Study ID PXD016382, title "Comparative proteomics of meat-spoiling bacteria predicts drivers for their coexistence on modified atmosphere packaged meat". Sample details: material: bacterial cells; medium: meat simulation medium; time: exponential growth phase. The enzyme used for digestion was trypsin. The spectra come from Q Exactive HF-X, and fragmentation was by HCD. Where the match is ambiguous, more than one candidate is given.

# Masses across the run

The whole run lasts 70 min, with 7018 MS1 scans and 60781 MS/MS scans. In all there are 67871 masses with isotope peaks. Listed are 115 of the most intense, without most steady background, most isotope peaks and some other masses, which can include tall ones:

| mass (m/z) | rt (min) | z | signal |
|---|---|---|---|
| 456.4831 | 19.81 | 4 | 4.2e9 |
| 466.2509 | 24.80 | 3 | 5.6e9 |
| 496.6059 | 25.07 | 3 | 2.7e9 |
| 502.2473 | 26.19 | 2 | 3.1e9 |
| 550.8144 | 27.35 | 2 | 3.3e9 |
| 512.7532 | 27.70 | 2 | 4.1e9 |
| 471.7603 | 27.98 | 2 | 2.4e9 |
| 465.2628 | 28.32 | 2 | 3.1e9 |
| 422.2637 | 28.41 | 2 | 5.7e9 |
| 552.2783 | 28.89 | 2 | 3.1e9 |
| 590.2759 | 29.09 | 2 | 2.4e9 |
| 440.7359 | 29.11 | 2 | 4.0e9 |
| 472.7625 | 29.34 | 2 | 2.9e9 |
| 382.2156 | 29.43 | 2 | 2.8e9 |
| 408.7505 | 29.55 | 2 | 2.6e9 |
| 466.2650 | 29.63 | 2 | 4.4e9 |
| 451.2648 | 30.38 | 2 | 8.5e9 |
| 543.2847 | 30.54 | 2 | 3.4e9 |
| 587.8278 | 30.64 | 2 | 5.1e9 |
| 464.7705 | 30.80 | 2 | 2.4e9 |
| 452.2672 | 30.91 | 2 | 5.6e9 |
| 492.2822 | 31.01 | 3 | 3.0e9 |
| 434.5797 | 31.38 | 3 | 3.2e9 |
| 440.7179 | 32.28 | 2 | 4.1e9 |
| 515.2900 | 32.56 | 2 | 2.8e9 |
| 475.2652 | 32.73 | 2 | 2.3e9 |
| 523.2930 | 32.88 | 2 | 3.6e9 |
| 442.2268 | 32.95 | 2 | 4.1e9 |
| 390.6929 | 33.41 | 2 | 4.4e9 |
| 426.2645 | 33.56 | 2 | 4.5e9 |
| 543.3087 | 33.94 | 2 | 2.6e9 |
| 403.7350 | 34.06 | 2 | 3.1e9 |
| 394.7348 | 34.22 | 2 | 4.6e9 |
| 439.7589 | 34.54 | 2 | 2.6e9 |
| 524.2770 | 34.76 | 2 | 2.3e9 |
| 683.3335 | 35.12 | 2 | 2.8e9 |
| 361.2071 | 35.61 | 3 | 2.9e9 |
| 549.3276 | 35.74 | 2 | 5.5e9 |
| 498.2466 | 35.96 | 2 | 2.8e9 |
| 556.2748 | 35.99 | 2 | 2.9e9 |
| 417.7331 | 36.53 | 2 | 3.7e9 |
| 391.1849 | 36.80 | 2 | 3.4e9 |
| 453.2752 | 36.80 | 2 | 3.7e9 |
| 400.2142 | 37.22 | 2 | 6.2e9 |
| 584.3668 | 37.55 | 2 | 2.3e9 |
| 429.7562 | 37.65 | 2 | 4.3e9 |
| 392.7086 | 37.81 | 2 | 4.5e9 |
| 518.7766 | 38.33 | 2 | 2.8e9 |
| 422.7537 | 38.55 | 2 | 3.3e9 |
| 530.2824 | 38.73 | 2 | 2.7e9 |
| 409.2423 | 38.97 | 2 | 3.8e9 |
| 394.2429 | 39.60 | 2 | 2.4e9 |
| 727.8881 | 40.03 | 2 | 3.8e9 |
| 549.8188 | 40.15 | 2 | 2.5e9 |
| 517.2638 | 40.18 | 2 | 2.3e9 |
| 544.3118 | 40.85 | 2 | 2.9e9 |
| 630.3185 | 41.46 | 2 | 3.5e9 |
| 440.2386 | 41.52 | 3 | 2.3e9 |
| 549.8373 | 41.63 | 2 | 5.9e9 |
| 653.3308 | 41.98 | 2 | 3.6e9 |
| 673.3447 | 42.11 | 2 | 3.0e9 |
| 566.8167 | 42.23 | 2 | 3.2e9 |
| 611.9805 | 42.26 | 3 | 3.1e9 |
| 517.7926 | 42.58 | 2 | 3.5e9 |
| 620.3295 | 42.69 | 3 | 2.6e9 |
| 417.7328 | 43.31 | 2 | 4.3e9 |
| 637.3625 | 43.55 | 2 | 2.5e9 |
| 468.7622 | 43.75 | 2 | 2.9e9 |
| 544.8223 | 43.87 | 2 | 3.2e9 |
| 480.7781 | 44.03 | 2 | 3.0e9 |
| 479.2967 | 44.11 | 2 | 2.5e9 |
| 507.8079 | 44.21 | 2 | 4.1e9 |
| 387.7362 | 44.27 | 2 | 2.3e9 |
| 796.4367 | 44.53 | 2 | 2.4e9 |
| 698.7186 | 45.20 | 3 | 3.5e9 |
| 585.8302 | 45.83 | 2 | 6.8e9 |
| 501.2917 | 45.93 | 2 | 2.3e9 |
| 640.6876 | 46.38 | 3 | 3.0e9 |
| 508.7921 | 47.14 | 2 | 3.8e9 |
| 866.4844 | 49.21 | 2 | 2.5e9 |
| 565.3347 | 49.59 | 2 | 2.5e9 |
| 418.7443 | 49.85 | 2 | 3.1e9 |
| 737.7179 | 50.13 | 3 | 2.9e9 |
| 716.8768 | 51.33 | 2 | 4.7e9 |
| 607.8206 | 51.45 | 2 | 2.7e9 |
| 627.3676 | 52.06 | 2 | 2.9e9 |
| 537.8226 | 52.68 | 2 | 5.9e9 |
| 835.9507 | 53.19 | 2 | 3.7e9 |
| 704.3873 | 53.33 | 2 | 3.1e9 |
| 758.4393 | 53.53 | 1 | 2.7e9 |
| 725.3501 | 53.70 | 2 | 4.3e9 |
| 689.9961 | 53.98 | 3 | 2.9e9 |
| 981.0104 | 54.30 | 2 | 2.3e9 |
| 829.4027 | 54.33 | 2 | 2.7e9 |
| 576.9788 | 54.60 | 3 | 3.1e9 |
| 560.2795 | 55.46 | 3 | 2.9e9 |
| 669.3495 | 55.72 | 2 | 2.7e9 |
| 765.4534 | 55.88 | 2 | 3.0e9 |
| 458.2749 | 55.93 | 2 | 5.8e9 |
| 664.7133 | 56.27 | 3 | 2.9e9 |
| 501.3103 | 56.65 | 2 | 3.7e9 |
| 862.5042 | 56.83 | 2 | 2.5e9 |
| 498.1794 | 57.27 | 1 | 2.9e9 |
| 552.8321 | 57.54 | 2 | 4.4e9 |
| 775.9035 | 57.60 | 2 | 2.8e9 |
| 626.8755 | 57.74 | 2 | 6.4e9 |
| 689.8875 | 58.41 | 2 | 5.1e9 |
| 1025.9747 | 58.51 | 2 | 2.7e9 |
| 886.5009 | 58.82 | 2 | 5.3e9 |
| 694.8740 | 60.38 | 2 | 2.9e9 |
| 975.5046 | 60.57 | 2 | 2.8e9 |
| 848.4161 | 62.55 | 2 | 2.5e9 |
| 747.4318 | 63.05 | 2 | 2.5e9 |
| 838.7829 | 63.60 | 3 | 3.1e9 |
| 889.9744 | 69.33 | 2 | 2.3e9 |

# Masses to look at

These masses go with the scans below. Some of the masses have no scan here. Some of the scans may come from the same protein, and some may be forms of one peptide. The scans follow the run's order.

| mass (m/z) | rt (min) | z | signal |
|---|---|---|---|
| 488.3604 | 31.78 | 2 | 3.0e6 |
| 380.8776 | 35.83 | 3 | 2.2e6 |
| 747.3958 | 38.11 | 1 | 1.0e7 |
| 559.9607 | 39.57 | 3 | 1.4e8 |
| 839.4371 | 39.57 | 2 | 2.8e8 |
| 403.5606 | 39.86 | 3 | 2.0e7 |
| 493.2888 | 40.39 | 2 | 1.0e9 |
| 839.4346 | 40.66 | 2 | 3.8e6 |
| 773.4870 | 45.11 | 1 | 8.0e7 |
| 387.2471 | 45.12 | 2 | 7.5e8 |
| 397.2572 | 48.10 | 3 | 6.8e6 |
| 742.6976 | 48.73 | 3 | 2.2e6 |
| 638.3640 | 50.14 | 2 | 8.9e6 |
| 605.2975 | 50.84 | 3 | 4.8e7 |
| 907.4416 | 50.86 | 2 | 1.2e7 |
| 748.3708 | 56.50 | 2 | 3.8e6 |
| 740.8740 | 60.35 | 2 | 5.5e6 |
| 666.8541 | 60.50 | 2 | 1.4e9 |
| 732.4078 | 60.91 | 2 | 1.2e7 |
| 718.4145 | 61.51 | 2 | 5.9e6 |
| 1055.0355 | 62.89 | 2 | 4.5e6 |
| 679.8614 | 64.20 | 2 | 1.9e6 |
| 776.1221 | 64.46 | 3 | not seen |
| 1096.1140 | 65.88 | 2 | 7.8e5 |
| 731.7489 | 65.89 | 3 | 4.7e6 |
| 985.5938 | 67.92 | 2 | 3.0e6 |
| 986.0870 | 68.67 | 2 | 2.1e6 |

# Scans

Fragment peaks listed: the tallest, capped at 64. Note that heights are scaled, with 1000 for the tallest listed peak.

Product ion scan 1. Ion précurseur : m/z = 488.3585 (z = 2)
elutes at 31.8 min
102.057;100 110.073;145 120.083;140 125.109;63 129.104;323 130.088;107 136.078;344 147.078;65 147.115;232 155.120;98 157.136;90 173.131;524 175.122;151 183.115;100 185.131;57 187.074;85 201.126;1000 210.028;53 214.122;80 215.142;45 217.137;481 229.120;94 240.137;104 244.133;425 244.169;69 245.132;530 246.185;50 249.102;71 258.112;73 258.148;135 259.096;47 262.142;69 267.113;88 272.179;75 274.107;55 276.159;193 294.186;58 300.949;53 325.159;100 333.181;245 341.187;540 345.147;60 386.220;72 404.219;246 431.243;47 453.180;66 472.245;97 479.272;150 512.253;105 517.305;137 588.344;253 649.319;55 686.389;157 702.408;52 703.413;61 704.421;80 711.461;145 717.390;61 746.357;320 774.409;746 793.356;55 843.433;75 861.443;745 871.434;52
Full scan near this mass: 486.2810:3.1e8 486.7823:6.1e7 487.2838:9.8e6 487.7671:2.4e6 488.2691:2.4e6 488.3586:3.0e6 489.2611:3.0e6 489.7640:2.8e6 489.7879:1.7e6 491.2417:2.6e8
Top hit: unidentified

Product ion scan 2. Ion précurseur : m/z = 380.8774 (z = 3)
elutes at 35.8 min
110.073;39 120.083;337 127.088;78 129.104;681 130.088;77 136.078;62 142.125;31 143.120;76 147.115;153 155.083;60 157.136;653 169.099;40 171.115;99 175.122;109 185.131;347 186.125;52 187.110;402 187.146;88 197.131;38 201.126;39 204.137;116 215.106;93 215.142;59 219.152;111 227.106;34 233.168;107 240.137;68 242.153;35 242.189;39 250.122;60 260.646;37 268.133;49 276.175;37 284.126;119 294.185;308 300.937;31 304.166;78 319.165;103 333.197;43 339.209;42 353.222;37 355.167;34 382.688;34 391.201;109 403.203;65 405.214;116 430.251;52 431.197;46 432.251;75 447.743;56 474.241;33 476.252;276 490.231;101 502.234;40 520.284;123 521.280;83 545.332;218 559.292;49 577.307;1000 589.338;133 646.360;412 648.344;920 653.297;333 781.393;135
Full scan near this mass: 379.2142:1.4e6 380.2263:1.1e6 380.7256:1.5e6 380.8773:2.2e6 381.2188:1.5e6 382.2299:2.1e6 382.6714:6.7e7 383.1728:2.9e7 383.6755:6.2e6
Top hit: VFLKYGEER
Match probability: 0.99
Marked peaks: 120.08: Imm-F; 653.30: y5; 781.39: y6; 219.15: a2; 175.12: y1; 391.20: y6 2+; 490.23: y4; 521.28: y8 2+; 304.17: y2; 136.08: Imm-Y; 447.74: y7 2+; 382.69: y6-NH3 2+
Probable co-eluting peptide: LAGPEFK, charge 2, m/z 381.22; its peaks: 147.12: y1; 185.13: b2; 242.15: b3; 294.19: y2; 339.21: b4; 520.28: y4; 577.31: y5; 648.34: y6

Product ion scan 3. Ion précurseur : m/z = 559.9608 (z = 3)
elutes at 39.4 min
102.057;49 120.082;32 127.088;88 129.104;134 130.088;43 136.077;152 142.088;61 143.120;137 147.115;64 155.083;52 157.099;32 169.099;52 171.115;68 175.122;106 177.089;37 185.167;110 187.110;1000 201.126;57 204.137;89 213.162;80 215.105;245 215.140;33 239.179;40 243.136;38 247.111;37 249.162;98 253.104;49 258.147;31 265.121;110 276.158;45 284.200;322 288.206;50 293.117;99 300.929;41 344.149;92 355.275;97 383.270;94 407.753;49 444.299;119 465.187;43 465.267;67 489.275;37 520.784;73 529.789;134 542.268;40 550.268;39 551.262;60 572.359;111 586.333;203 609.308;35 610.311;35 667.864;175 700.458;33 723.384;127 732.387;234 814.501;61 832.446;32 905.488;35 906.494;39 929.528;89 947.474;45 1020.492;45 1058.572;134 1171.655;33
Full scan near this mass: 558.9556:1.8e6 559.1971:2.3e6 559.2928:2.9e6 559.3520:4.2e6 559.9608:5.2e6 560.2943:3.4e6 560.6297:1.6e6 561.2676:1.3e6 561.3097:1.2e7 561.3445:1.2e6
Top hit: DVEYIEDNKQGVIR
Match probability: 0.99
Marked peaks: 187.11: a2; 215.11: b2; 732.39: y12 2+; 586.33: y10 2+; 667.86: y11 2+; 136.08: Imm-Y; 129.10: int. GV-CO; 529.79: y9 2+; 1058.57: y9; 723.38: y12-H2O 2+; 444.30: y4; 572.36: y5; 185.17: int. VI-CO; 265.12: int. EY-CO; 175.12: y1; 293.12: int. EY; 344.15: b3; 929.53: y8; 213.16: int. VI; 520.78: y9-H2O 2+; 465.27: y8 2+; 814.50: y7; 288.21: y2; 407.75: y7 2+; 102.06: Imm-E; 243.14: int. IE; 1171.66: y10; 215.14: int. IE-CO; 700.46: y6; 157.10: int. GV

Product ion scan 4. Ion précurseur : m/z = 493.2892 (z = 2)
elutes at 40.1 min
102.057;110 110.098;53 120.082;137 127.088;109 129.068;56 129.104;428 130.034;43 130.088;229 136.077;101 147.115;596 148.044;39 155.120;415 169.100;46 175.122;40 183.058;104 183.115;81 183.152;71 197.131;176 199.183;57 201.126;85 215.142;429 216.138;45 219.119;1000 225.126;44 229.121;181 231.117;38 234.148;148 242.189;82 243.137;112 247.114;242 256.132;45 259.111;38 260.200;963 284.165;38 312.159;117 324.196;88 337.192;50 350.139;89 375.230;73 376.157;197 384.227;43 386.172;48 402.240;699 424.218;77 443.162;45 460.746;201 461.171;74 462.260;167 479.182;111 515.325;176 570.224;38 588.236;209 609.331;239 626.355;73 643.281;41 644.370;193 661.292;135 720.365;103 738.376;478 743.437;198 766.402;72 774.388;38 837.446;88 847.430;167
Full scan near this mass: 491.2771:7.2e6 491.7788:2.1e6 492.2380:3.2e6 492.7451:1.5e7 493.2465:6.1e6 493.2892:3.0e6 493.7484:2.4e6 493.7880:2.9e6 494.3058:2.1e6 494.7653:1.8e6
Top hit: EIVEIPASK
Match probability: 0.99
Marked peaks: 402.24: y4; 147.12: y1; 215.14: a2; 129.10: y1-H2O; 130.09: y1-NH3; 743.44: y7; 644.37: y6; 515.33: y5; 234.15: y2; 243.14: b2; 102.06: a1; 324.20: b3-H2O; 626.36: y6-H2O; 256.13: int. PAS; 216.14: y2-H2O; 225.13: b2-H2O; 384.23: y4-H2O
Probable co-eluting peptide: M[Oxidation]VEFSDIK, charge 2, m/z 492.74; its peaks: 247.11: b2; 260.20: y2; 375.23: y3; 376.16: b3; 462.26: y4; 609.33: y5; 738.38: y6; 837.45: y7

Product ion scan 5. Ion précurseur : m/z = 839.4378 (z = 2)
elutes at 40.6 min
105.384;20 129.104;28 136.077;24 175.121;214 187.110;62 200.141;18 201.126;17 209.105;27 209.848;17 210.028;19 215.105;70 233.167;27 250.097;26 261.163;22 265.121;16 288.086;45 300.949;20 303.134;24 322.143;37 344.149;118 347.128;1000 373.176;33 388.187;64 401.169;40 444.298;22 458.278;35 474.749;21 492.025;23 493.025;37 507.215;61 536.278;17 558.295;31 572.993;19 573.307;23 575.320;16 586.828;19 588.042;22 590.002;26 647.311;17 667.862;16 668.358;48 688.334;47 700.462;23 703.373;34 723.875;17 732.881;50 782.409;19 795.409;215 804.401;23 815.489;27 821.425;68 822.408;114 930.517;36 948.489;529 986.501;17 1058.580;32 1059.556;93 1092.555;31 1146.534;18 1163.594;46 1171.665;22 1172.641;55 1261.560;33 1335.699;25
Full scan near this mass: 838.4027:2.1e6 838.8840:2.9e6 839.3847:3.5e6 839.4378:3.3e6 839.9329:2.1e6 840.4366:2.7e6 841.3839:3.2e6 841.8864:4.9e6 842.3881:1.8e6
The same neutral mass as scan 3, at another charge. The peaks in common include scan 3's b2, b3, y1, y4, y6, y9, y10 and y11 2+.
Top hit: DVEYIEDNKQGVIR
Match probability: 0.90
Marked peaks: 175.12: y1; 344.15: b3; 215.11: b2; 187.11: a2; 507.22: b4; 1058.58: y9; 136.08: Imm-Y; 700.46: y6; 444.30: y4; 1171.67: y10; 723.88: y12-NH3 2+; 667.86: y11 2+

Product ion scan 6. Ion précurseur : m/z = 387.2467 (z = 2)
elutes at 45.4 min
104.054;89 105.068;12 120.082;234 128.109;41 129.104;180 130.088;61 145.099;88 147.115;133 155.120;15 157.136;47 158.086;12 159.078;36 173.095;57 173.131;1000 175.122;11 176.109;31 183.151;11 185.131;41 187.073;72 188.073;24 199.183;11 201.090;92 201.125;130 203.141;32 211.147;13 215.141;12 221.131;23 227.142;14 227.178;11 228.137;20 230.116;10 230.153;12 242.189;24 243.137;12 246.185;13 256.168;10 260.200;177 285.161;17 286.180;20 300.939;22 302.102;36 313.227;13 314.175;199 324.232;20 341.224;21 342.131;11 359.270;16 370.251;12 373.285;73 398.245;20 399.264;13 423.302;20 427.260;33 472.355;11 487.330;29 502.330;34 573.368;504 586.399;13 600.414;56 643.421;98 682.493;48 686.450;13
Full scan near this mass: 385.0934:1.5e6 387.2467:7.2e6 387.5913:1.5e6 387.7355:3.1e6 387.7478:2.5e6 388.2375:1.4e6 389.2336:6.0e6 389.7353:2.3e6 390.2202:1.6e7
Top hit: SIAEILK
Match probability: 0.95
Marked peaks: 173.13: a2; 573.37: y5; 314.18: int. IAE; 129.10: y1-H2O; 260.20: y2; 147.12: y1; 201.13: b2; 201.09: int. AE; 373.29: y3; 130.09: y1-NH3; 173.10: int. AE-CO; 157.14: int. IA-CO; 185.13: int. IA; 502.33: y4; 427.26: int. IAEI; 242.19: y2-H2O; 686.45: y6; 243.14: int. EI; 215.14: int. EI-CO; 227.18: int. IL; 199.18: int. IL-CO

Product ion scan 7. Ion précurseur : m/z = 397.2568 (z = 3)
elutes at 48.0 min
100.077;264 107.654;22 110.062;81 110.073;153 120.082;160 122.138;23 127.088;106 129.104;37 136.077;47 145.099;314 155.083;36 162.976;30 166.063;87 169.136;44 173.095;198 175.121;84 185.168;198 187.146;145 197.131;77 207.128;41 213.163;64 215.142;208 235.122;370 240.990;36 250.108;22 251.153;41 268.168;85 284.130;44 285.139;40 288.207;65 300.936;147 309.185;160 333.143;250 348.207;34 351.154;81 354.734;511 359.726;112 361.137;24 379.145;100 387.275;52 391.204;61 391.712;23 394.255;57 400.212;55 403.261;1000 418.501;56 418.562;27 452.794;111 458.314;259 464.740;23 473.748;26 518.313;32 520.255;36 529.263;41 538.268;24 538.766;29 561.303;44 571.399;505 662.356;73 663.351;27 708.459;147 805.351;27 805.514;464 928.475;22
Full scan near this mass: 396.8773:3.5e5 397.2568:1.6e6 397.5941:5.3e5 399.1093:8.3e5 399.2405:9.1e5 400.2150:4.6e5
Top hit: ATLVPHLAVIR
Match probability: 0.99
Marked peaks: 403.26: y7 2+; 354.73: y6 2+; 571.40: y5; 805.51: y7; 235.12: int. PH; 145.10: a2; 458.31: y4; 215.14: int. TL; 185.17: int. LV-CO; 173.10: b2; 110.07: Imm-H; 708.46: y6; 187.15: int. TL-CO; 452.79: y8 2+; 268.17: b3-H2O; 175.12: y1; 197.13: int. VP; 288.21: y2; 213.16: int. LV; 387.28: y3; 169.14: int. VP-CO; 251.15: int. HL; 207.13: int. PH-CO; 155.08: b2-H2O; 348.21: int. PHL; 518.31: int. PHLAV

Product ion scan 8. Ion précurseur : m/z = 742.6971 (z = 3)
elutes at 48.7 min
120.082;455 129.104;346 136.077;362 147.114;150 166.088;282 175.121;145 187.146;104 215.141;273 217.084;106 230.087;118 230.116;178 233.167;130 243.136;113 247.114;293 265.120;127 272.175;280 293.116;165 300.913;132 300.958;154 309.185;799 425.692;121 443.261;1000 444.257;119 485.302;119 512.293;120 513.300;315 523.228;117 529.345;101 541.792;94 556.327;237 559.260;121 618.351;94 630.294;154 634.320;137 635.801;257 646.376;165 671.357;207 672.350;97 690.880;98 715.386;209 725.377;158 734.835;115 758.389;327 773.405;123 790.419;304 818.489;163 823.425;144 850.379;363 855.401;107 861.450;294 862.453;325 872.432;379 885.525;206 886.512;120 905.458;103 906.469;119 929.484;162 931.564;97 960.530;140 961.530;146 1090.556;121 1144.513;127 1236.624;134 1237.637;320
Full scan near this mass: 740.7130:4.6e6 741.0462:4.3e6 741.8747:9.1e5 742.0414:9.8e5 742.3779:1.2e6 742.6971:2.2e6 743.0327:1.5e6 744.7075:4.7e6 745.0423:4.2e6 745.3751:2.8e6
Top hit: LKDFSMSYDGPLNSDGNIPR
Match probability: 0.90
Marked peaks: 120.08: Imm-F; 872.43: y8; 136.08: Imm-Y; 758.39: y7; 272.18: y2; 556.33: y5; 671.36: y6; 175.12: y1; 1236.62: y12-H2O; 1144.51: b10; 855.40: y8-NH3; 541.79: y10 2+

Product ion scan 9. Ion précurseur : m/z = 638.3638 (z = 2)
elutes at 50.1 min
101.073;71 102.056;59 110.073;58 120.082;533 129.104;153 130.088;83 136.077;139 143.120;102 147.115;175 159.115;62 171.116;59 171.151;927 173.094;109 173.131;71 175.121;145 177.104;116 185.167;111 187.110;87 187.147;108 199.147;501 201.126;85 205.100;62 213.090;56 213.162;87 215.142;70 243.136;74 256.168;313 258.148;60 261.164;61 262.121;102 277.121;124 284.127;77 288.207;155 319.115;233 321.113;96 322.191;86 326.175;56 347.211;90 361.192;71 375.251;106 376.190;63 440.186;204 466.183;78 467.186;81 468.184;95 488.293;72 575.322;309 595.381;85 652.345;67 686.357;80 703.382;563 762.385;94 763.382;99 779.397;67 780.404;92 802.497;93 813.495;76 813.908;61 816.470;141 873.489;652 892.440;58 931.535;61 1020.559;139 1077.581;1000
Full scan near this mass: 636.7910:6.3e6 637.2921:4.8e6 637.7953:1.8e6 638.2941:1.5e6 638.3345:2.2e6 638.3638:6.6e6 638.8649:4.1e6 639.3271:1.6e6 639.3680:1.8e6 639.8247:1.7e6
Top hit: VVGFGIQSAELR
Match probability: 0.99
Marked peaks: 1077.58: y10; 171.15: a2; 873.49: y8; 703.38: y6; 120.08: Imm-F; 199.15: b2; 256.17: b3; 575.32: y5; 288.21: y2; 175.12: y1; 816.47: y7; 1020.56: y9; 177.10: int. GF-CO; 262.12: int. GFG; 143.12: int. GI-CO; 686.36: y6-NH3; 243.14: int. EL; 488.29: y4; 101.07: Imm-Q; 361.19: int. VGFG; 215.14: int. EL-CO; 205.10: int. GF; 171.12: int. GI; 102.06: Imm-E

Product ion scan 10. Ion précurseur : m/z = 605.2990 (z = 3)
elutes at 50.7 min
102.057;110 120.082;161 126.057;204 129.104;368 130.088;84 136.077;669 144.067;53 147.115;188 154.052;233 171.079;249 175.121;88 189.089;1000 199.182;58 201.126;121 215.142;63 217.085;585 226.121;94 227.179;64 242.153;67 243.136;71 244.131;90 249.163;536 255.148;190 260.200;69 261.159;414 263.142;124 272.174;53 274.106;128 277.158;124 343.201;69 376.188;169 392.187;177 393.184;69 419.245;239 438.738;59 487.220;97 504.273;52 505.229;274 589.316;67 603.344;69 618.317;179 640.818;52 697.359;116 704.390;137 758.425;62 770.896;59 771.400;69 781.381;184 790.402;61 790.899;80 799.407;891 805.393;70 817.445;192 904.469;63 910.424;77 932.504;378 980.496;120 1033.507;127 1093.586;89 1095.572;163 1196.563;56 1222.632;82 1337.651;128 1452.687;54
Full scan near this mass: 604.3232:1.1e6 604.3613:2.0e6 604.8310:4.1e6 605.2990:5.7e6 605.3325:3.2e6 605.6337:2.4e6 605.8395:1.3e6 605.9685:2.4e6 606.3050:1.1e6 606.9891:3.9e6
Top hit: SEGFIRDVEYIEDNK
Match probability: 0.99
Marked peaks: 189.09: a2; 799.41: y13 2+; 136.08: Imm-Y; 217.09: b2; 261.16: y2; 129.10: y1-H2O; 505.23: y4; 147.12: y1; 781.38: y6; 618.32: y5; 376.19: y3; 120.08: Imm-F; 274.11: b3; 1033.51: b9; 697.36: y11 2+; 102.06: Imm-E; 487.22: y4-H2O; 244.13: y2-NH3; 130.09: y1-NH3; 790.90: y13-NH3 2+; 910.42: y7; 243.14: int. IE; 805.39: b7; 771.40: y12 2+ M+1; 215.14: int. IE-CO; 904.47: b8; 790.40: y13-H2O 2+; 770.90: y12 2+; 1196.56: b10; 640.82: y10 2+
Probable co-eluting peptide: IYDLTVEDLK, charge 2, m/z 604.83; its peaks: 260.20: y2; 277.16: b2; 392.19: b3; 504.27: y4; 603.34: y5; 704.39: y6; 932.50: y8; 1095.57: y9

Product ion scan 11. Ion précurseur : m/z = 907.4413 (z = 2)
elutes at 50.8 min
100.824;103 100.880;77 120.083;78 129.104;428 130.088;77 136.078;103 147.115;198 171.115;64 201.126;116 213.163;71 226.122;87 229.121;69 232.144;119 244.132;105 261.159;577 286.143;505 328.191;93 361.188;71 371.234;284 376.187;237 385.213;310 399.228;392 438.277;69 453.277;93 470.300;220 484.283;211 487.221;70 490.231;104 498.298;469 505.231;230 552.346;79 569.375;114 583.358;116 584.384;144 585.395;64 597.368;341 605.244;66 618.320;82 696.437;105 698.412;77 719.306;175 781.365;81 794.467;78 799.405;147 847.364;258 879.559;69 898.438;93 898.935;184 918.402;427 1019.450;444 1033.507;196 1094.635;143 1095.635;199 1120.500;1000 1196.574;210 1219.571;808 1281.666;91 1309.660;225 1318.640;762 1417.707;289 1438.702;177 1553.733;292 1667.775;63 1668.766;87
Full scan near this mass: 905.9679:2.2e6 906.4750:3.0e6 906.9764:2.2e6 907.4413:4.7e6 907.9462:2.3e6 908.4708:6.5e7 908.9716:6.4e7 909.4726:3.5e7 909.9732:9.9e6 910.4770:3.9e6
The same neutral mass as scan 10, in a different charge state and at about the same time. Shared peaks include that scan's b9, b10, y1, y2, y3, y4, y5 and y13 2+.
Top hit: SEGFIRDVEYIEDNK
Match probability: 0.90
Marked peaks: 261.16: y2; 129.10: y1-H2O; 1553.73: b13; 376.19: y3; 505.23: y4; 1309.66: b11; 1196.57: b10; 147.12: y1; 1033.51: b9; 898.94: parent-NH3 2+; 1438.70: b12; 799.41: y13 2+; 244.13: y2-NH3; 136.08: Imm-Y; 898.44: parent-H2O 2+; 1281.67: a11; 1668.77: b14 M+1; 618.32: y5; 120.08: Imm-F; 130.09: y1-NH3; 487.22: y4-H2O; 1667.78: b14

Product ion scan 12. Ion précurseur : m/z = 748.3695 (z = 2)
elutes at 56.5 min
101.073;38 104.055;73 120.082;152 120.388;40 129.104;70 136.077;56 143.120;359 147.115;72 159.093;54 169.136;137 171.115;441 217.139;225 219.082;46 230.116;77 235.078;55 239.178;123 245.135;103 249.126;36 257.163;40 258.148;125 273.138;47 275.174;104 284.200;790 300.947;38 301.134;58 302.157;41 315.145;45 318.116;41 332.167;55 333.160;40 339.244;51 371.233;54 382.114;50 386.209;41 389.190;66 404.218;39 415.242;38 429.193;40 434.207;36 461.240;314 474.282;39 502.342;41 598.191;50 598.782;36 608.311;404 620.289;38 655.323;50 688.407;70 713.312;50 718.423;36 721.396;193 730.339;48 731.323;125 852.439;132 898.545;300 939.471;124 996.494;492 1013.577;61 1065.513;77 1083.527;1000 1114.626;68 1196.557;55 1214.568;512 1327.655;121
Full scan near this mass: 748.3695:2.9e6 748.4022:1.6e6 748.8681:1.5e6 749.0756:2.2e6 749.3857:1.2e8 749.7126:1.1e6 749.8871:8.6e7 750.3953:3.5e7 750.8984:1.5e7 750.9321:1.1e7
Top hit: M[Oxidation]SM[Oxidation]TDPIADLLTR
Match probability: 0.90
Marked peaks: 898.55: y8; 104.06: Imm-M; 688.41: y6; 1114.63: y10; 1013.58: y9; 235.08: b2; 382.11: b3; 598.19: b5; 502.34: y4; 318.12: b3-CH4SO

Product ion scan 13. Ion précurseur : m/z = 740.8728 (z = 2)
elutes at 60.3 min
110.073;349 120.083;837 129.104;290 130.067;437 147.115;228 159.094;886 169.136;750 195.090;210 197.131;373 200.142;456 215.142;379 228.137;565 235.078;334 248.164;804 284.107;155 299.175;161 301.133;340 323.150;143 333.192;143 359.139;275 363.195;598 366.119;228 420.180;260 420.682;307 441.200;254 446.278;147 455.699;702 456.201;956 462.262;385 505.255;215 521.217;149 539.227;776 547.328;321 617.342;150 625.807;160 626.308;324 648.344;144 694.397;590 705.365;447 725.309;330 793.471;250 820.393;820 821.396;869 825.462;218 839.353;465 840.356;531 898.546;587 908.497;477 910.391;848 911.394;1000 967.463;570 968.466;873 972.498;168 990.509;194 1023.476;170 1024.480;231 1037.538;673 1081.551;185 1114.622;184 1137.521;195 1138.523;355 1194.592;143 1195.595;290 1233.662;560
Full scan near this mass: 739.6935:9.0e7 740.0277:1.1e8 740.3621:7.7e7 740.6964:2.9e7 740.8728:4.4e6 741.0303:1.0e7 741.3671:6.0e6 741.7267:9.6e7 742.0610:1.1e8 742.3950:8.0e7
Top hit: not identified

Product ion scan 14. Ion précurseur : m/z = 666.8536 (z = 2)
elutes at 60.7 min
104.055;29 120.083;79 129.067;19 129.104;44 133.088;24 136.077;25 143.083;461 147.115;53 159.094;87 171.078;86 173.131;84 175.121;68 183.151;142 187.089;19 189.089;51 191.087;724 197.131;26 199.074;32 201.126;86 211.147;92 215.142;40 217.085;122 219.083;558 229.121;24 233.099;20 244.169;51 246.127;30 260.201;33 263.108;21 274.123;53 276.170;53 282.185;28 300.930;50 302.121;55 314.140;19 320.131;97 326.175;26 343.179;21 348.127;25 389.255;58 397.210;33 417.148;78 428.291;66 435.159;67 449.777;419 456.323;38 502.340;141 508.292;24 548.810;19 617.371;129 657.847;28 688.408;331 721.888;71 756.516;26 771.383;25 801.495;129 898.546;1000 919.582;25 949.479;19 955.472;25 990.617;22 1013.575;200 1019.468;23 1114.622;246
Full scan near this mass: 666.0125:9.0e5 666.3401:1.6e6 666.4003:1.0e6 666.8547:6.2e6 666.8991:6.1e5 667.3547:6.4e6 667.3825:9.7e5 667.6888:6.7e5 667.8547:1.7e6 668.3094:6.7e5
Relative to scan 12, this peptide measures about 163.03 Da lighter. Recurring here: scan 12's y4, y6, y8, y9 and y10. Shifted by that mass: scan 12's b3 to 219.08 (b2 here), b5 to 435.16 (b4 here).
Top hit: SMTDPIADLLTR
Match probability: 0.99
Marked peaks: 898.55: y8; 191.09: a2; 219.08: b2; 449.78: y8 2+; 688.41: y6; 1114.62: y10; 1013.58: y9; 183.15: int. PI-CO; 502.34: y4; 617.37: y5; 801.50: y7; 217.09: int. TD; 320.13: b3; 211.15: int. PI; 201.13: int. DL-CO; 417.15: b4-H2O; 175.12: y1; 435.16: b4; 389.26: y3; 302.12: b3-H2O; 276.17: y2; 189.09: int. TD-CO; 215.14: int. LT; 397.21: int. DPIA; 199.07: int. TD-H2O; 104.06: Imm-M; 657.85: parent-H2O 2+; 282.19: int. PIA; 326.18: int. DPI; 197.13: int. LT-H2O; 348.13: int. MTD; 229.12: int. DL; 233.10: int. MT; 314.14: int. TDP; 548.81: y10-H2O 2+

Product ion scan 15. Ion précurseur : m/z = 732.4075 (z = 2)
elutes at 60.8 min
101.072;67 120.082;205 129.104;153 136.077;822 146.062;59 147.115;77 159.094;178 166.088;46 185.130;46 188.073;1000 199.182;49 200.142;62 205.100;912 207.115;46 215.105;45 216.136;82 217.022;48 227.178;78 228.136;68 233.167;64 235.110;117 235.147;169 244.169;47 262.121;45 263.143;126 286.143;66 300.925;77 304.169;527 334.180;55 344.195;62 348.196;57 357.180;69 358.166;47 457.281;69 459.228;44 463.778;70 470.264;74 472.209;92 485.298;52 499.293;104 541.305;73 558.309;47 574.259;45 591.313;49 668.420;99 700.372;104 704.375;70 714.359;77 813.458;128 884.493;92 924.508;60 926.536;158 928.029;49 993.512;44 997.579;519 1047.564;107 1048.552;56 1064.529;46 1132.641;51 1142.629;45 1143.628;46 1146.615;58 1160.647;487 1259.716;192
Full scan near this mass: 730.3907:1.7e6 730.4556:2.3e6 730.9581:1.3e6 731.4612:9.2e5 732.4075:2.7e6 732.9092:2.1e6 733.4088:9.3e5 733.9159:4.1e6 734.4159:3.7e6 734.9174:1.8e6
Top hit: SKQIGGEILAYVW
Match probability: 0.99
Marked peaks: 205.10: y1; 136.08: Imm-Y; 304.17: y2; 997.58: b10; 1160.65: b11; 1259.72: b12; 159.09: Imm-W; 235.15: int. YV-CO; 926.54: b9; 813.46: b8; 263.14: int. YV; 235.11: int. AY; 700.37: b7; 499.29: b10 2+; 216.14: b2; 227.18: int. IL; 463.78: b9 2+; 357.18: int. IGGE; 457.28: b4; 228.14: int. IGG; 101.07: Imm-Q; 344.20: b3; 348.20: int. LAY; 334.18: int. AYV; 199.18: int. IL-CO; 185.13: int. LA; 207.12: int. AY-CO; 1143.63: b11-NH3; 1142.63: b11-H2O

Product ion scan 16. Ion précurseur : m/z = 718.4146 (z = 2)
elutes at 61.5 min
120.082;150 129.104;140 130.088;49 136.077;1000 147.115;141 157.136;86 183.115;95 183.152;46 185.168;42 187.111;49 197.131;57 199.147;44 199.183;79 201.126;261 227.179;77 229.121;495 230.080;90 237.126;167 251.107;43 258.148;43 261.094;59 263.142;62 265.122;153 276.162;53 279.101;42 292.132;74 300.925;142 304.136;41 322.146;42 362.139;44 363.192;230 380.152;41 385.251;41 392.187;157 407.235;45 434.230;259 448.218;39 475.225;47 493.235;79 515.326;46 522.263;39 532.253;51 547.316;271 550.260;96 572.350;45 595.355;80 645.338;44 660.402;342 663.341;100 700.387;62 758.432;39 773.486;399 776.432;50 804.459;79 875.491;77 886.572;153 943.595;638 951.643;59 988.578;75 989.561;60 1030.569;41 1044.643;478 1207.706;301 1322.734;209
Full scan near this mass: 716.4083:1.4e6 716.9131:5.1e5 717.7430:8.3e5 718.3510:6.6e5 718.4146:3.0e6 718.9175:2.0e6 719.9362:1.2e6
Top hit: IDYTGLLLLASEK
Match probability: 0.99
Marked peaks: 136.08: Imm-Y; 943.60: y9; 229.12: b2; 1044.64: y10; 773.49: y7; 660.40: y6; 1207.71: y11; 547.32: y5; 201.13: a2; 434.23: y4; 363.19: y3; 1322.73: y12; 237.13: int. YT-CO; 392.19: b3; 265.12: int. YT; 886.57: y8; 147.12: y1; 129.10: y1-H2O; 663.34: b6; 550.26: b5; 595.36: y11-H2O 2+; 493.24: b4; 199.18: int. LL-CO; 227.18: int. LL; 276.16: y2; 776.43: b7; 130.09: y1-NH3; 475.23: b4-H2O; 362.14: int. DYT-H2O; 645.34: b6-H2O; 258.15: y2-H2O; 251.11: int. DY-CO; 279.10: int. DY; 322.15: int. YTG; 380.15: int. DYT; 304.14: int. YTG-H2O; 385.25: int. TGLL; 522.26: a5

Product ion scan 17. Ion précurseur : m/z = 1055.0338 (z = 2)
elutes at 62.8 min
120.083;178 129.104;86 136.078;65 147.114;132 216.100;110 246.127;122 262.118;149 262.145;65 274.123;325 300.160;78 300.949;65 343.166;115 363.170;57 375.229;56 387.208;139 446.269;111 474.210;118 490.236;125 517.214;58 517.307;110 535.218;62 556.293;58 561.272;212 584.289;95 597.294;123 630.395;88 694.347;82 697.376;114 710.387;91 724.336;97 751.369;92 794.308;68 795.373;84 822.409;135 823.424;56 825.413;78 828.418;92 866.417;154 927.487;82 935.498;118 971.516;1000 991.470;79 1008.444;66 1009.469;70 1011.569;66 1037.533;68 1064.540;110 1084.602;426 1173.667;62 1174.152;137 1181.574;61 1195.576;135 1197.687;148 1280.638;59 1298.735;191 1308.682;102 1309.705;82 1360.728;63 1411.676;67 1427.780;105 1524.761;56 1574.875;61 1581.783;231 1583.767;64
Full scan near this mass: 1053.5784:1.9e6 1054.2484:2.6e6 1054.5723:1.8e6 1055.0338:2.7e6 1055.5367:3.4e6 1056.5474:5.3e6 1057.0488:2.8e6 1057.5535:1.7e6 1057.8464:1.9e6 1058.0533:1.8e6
Top hit: FNTGDFETLLPEDIAAIDK
Match probability: 0.99
Marked peaks: 971.52: y9; 1084.60: y10; 1298.74: y12; 120.08: Imm-F; 262.12: b2; 1197.69: y11; 147.11: y1; 597.29: int. PEDIAA; 446.27: y4; 517.31: y5; 1427.78: y13; 630.40: y6; 129.10: y1-H2O; 300.16: int. DIA; 794.31: b7-NH3; 1008.44: b9-NH3; 262.15: y2; 535.22: b5; 1574.88: y14; 517.21: b5-H2O; 363.17: b3; 375.23: y3

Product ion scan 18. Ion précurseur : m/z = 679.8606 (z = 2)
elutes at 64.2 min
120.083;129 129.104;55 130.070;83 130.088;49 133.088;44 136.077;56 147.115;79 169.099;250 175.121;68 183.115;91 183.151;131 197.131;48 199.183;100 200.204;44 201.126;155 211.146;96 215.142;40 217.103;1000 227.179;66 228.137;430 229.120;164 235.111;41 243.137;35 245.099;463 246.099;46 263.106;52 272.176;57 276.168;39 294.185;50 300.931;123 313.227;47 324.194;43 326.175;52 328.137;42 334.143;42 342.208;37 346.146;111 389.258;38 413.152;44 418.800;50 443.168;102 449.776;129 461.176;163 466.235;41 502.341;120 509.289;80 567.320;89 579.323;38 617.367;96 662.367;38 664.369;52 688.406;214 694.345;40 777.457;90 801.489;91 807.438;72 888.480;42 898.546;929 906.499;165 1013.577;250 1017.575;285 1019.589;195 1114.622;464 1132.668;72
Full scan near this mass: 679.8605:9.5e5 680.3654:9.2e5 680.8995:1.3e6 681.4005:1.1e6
Relative to scan 14, the neutral mass is about 26.01 Da heavier. Recurring here: that scan's y4, y5, y6, y7, y8, y8 2+, y9 and y10. Moved by the same mass: that scan's b2 to 245.10, b3 to 346.15, b4 to 461.18.
Top hit: [Delta:H(2)C(2)]-SMTDPIADLLTR
Match probability: 0.65
Marked peaks: 217.10: a2; 898.55: y8; 1114.62: y10; 245.10: b2; 1013.58: y9; 688.41: y6; 229.12: int. DL; 461.18: b4; 201.13: int. DL-CO; 183.15: int. PI-CO; 449.78: y8 2+; 502.34: y4; 346.15: b3; 443.17: b4-H2O; 199.18: int. LL-CO; 617.37: y5; 211.15: int. PI; 801.49: y7; 175.12: y1; 227.18: int. LL; 326.18: int. DPI; 197.13: int. LT-H2O; 328.14: b3-H2O; 215.14: int. LT; 276.17: y2; 389.26: y3; 342.21: int. DLL

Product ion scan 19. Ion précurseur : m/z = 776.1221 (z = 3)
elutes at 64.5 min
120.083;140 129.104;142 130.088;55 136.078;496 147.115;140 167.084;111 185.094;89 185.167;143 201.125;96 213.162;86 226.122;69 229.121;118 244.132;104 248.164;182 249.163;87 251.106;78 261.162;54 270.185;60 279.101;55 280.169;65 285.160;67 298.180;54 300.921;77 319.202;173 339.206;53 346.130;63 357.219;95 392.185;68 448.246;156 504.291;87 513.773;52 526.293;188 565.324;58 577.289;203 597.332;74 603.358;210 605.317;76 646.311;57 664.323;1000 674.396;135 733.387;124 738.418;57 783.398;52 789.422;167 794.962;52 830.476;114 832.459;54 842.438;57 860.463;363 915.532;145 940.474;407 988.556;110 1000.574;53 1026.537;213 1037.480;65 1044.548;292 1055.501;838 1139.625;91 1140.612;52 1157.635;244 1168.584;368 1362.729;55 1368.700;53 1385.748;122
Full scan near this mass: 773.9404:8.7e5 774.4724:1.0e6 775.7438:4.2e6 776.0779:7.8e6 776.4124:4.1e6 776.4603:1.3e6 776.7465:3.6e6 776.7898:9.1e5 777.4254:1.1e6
Top hit: VLNGLGIAIISTSVGVITDKEAR
Match probability: 0.90
Marked peaks: 1157.64: y11-NH3; 915.53: y18 2+; 185.17: a2; 830.48: y16 2+; 988.56: y9; 213.16: b2; 738.42: y14 2+; 1362.73: y13; 832.46: y7; 1000.57: y20 2+; 794.96: y15 2+

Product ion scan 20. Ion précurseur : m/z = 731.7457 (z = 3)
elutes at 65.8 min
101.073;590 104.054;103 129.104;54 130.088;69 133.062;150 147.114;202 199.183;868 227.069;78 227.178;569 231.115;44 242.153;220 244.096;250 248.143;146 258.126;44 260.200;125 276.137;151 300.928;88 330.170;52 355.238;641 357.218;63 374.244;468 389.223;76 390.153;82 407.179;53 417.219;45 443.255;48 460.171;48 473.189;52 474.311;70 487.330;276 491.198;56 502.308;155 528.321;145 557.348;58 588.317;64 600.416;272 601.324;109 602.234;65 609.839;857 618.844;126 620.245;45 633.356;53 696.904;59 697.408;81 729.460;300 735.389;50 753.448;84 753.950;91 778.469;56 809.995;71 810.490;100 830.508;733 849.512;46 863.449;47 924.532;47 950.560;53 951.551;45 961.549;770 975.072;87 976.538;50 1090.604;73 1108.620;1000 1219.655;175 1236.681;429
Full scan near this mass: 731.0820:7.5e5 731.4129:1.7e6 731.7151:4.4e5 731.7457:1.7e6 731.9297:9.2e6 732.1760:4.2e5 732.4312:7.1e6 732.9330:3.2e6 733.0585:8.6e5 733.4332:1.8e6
Top hit: DQTDILLSELLTAHLPGQVK picked at isotope +2
Match probability: 0.90
Marked peaks: 101.07: Imm-Q; 374.24: y3; 244.10: b2; 147.11: y1; 528.32: y5; 810.49: y15 2+ M+1; 753.95: y14 2+ M+1; 753.45: y14 2+; 697.41: y13 2+ M+1; 227.07: b2-NH3; 810.00: y15 2+; 130.09: y1-NH3; 357.22: y3-NH3; 696.90: y13 2+; 778.47: y7; 129.10: y1-H2O; 950.56: y9; 460.17: b4; 849.51: y8

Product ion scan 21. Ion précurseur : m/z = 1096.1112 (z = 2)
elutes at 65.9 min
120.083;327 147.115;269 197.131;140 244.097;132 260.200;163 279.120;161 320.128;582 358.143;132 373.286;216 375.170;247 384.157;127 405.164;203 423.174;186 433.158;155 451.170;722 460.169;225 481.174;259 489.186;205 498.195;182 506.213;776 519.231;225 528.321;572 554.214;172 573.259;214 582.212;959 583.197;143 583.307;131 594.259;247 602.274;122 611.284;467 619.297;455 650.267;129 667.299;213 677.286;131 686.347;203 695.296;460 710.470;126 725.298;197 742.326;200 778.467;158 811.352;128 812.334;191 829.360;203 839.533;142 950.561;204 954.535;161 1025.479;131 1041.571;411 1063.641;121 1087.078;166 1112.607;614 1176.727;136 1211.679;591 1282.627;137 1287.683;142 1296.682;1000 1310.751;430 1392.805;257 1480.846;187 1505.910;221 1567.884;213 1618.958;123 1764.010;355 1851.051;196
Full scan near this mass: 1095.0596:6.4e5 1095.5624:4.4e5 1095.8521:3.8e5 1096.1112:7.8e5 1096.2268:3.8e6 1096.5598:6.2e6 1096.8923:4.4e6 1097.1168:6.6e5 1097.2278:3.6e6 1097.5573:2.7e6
Top hit: DQTDILLSELLTAHLPGQVK
Match probability: 0.90
Marked peaks: 528.32: y5; 147.12: y1; 1392.81: y13; 460.17: b4; 573.26: b5; 950.56: y9; 686.35: b6; 778.47: y7; 1176.73: y11; 244.10: b2; 1618.96: y15; 1063.64: y10

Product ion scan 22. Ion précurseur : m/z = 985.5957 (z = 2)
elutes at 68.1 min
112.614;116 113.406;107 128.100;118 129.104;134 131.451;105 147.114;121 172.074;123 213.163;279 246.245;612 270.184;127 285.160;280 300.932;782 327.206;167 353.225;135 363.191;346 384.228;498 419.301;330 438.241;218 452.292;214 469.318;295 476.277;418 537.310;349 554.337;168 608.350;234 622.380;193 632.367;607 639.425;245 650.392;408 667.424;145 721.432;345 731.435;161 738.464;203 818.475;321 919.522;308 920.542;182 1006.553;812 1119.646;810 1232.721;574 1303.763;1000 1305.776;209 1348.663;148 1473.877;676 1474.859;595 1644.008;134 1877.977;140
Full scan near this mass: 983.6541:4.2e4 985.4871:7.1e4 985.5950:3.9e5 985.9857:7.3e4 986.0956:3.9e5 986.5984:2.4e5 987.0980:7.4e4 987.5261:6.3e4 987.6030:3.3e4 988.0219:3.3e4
Top hit: VLNGLGIAIISTSVGVITDK
Match probability: 0.99
Marked peaks: 1303.76: y13; 1006.55: y10; 1119.65: y11; 1473.88: y15; 632.37: y6; 1232.72: y12; 384.23: b4; 476.28: y4; 650.39: b7-NH3; 537.31: b6-NH3; 363.19: y3; 721.43: b8-NH3; 818.48: y8; 919.52: y9; 285.16: int. LNG; 213.16: b2; 639.43: a7; 608.35: y12-NH3 2+; 738.46: b8; 554.34: b6; 327.21: b3; 731.44: y7; 667.42: b7; 129.10: y1-H2O; 270.18: int. GVI; 172.07: int. NG; 147.11: y1

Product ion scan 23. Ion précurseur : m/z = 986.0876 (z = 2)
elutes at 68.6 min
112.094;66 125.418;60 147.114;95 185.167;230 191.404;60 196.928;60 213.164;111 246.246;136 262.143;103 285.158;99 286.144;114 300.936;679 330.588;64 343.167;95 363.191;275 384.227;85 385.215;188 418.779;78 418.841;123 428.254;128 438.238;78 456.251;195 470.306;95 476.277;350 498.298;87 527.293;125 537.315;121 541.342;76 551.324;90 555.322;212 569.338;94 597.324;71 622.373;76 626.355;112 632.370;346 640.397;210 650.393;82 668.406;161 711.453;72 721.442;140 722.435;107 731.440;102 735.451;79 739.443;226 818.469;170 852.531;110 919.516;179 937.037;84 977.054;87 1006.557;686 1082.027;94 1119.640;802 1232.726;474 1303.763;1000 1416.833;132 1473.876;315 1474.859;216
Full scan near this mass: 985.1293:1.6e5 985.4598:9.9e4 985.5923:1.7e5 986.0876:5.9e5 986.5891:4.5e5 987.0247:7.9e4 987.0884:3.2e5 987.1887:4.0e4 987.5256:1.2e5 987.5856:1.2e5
Against scan 22, the neutral mass is about 0.98 Da heavier. The peaks in common include that scan's y7, y8, y9, y10, y11, y12, y13 and y15. Shifted by that mass: scan 22's b4 to 385.22, b6 to 555.32, b7 to 668.41, b8 to 739.44.
Top hit: VLN[Deamidated]GLGIAIISTSVGVITDK
Match probability: 0.95
Marked peaks: 1303.76: y13; 1119.64: y11; 1006.56: y10; 1232.73: y12; 476.28: y4; 632.37: y6; 1473.88: y15; 363.19: y3; 185.17: a2; 739.44: b8; 555.32: b6; 385.22: b4; 919.52: y9; 818.47: y8; 668.41: b7; 537.32: b6-H2O; 286.14: int. LN[Deamidated]G; 213.16: b2; 852.53: b9; 262.14: y2; 731.44: y7; 470.31: a5; 147.11: y1; 343.17: int. N[Deamidated]GLG; 551.32: y11-H2O 2+; 498.30: b5; 650.39: b7-H2O; 711.45: a8

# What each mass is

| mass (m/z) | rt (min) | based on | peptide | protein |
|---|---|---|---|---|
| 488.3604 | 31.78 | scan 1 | unknown | - |
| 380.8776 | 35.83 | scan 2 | VFLKYGEER | rpsH |
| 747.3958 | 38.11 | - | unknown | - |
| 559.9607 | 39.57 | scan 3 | DVEYIEDNKQGVIR | rpsH |
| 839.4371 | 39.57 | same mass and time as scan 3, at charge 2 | DVEYIEDNKQGVIR | rpsH |
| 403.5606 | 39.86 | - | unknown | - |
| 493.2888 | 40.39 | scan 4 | EIVEIPASK | rpsH |
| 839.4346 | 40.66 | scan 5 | DVEYIEDNKQGVIR | rpsH |
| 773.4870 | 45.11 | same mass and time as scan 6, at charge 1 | SIAEILK | rpsH |
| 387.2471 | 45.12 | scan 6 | SIAEILK | rpsH |
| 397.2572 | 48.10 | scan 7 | ATLVPHLAVIR | thrB |
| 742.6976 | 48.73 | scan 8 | LKDFSMSYDGPLNSDGNIPR | Uncharacterized protein (A0AB35G0N7) |
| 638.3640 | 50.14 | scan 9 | VVGFGIQSAELR | Sugar phosphate isomerase/epimerase (A0A9Q3SY82) |
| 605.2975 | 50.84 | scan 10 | SEGFIRDVEYIEDNK | rpsH |
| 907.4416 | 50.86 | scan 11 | SEGFIRDVEYIEDNK | rpsH |
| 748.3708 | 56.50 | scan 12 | M[Oxidation]SM[Oxidation]TDPIADLLTR | rpsH |
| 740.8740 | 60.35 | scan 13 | unknown | - |
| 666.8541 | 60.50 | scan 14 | SMTDPIADLLTR | rpsH |
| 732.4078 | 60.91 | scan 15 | SKQIGGEILAYVW | rpsH |
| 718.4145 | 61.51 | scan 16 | IDYTGLLLLASEK | Uncharacterized protein (A0AB35G0N7) |
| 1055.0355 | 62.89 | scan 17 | FNTGDFETLLPEDIAAIDK | Sugar phosphate isomerase/epimerase (A0A9Q3SY82) |
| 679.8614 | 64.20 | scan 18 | [Delta:H(2)C(2)]-SMTDPIADLLTR (uncertain) | rpsH, if the peptide is right |
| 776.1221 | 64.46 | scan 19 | VLNGLGIAIISTSVGVITDKEAR | rpsH |
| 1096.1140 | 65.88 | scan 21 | DQTDILLSELLTAHLPGQVK | thrB |
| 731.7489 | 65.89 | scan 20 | DQTDILLSELLTAHLPGQVK picked at isotope +2 | thrB |
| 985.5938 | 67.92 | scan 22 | VLNGLGIAIISTSVGVITDK | rpsH |
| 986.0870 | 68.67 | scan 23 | VLN[Deamidated]GLGIAIISTSVGVITDK | rpsH |

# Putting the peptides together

- Scans 2, 3, 4, 5, 6, 10, 11, 12, 14, 15, 19, 22 and 23: 10 peptides of Small ribosomal subunit protein uS8 (rpsH, A0AB35G023). These scans cover residues 1-13, 23-31, 35-70 and 97-132 of its 132 residues. Scan 18 may belong here too.
- Scans 7, 20 and 21: 2 peptides of Homoserine kinase (thrB, A0AB35G0P6). These scans cover residues 221-231 and 258-277 of its 293 residues.
- Scans 8 and 16: 2 peptides of Uncharacterized protein (KII88_07380, A0AB35G0N7). These scans cover residues 24-36 and 102-121 of its 164 residues.
- Scans 9 and 17: 2 peptides of Sugar phosphate isomerase/epimerase (KIJ12_03485, A0A9Q3SY82). These scans cover residues 30-41 and 101-119 of its 247 residues.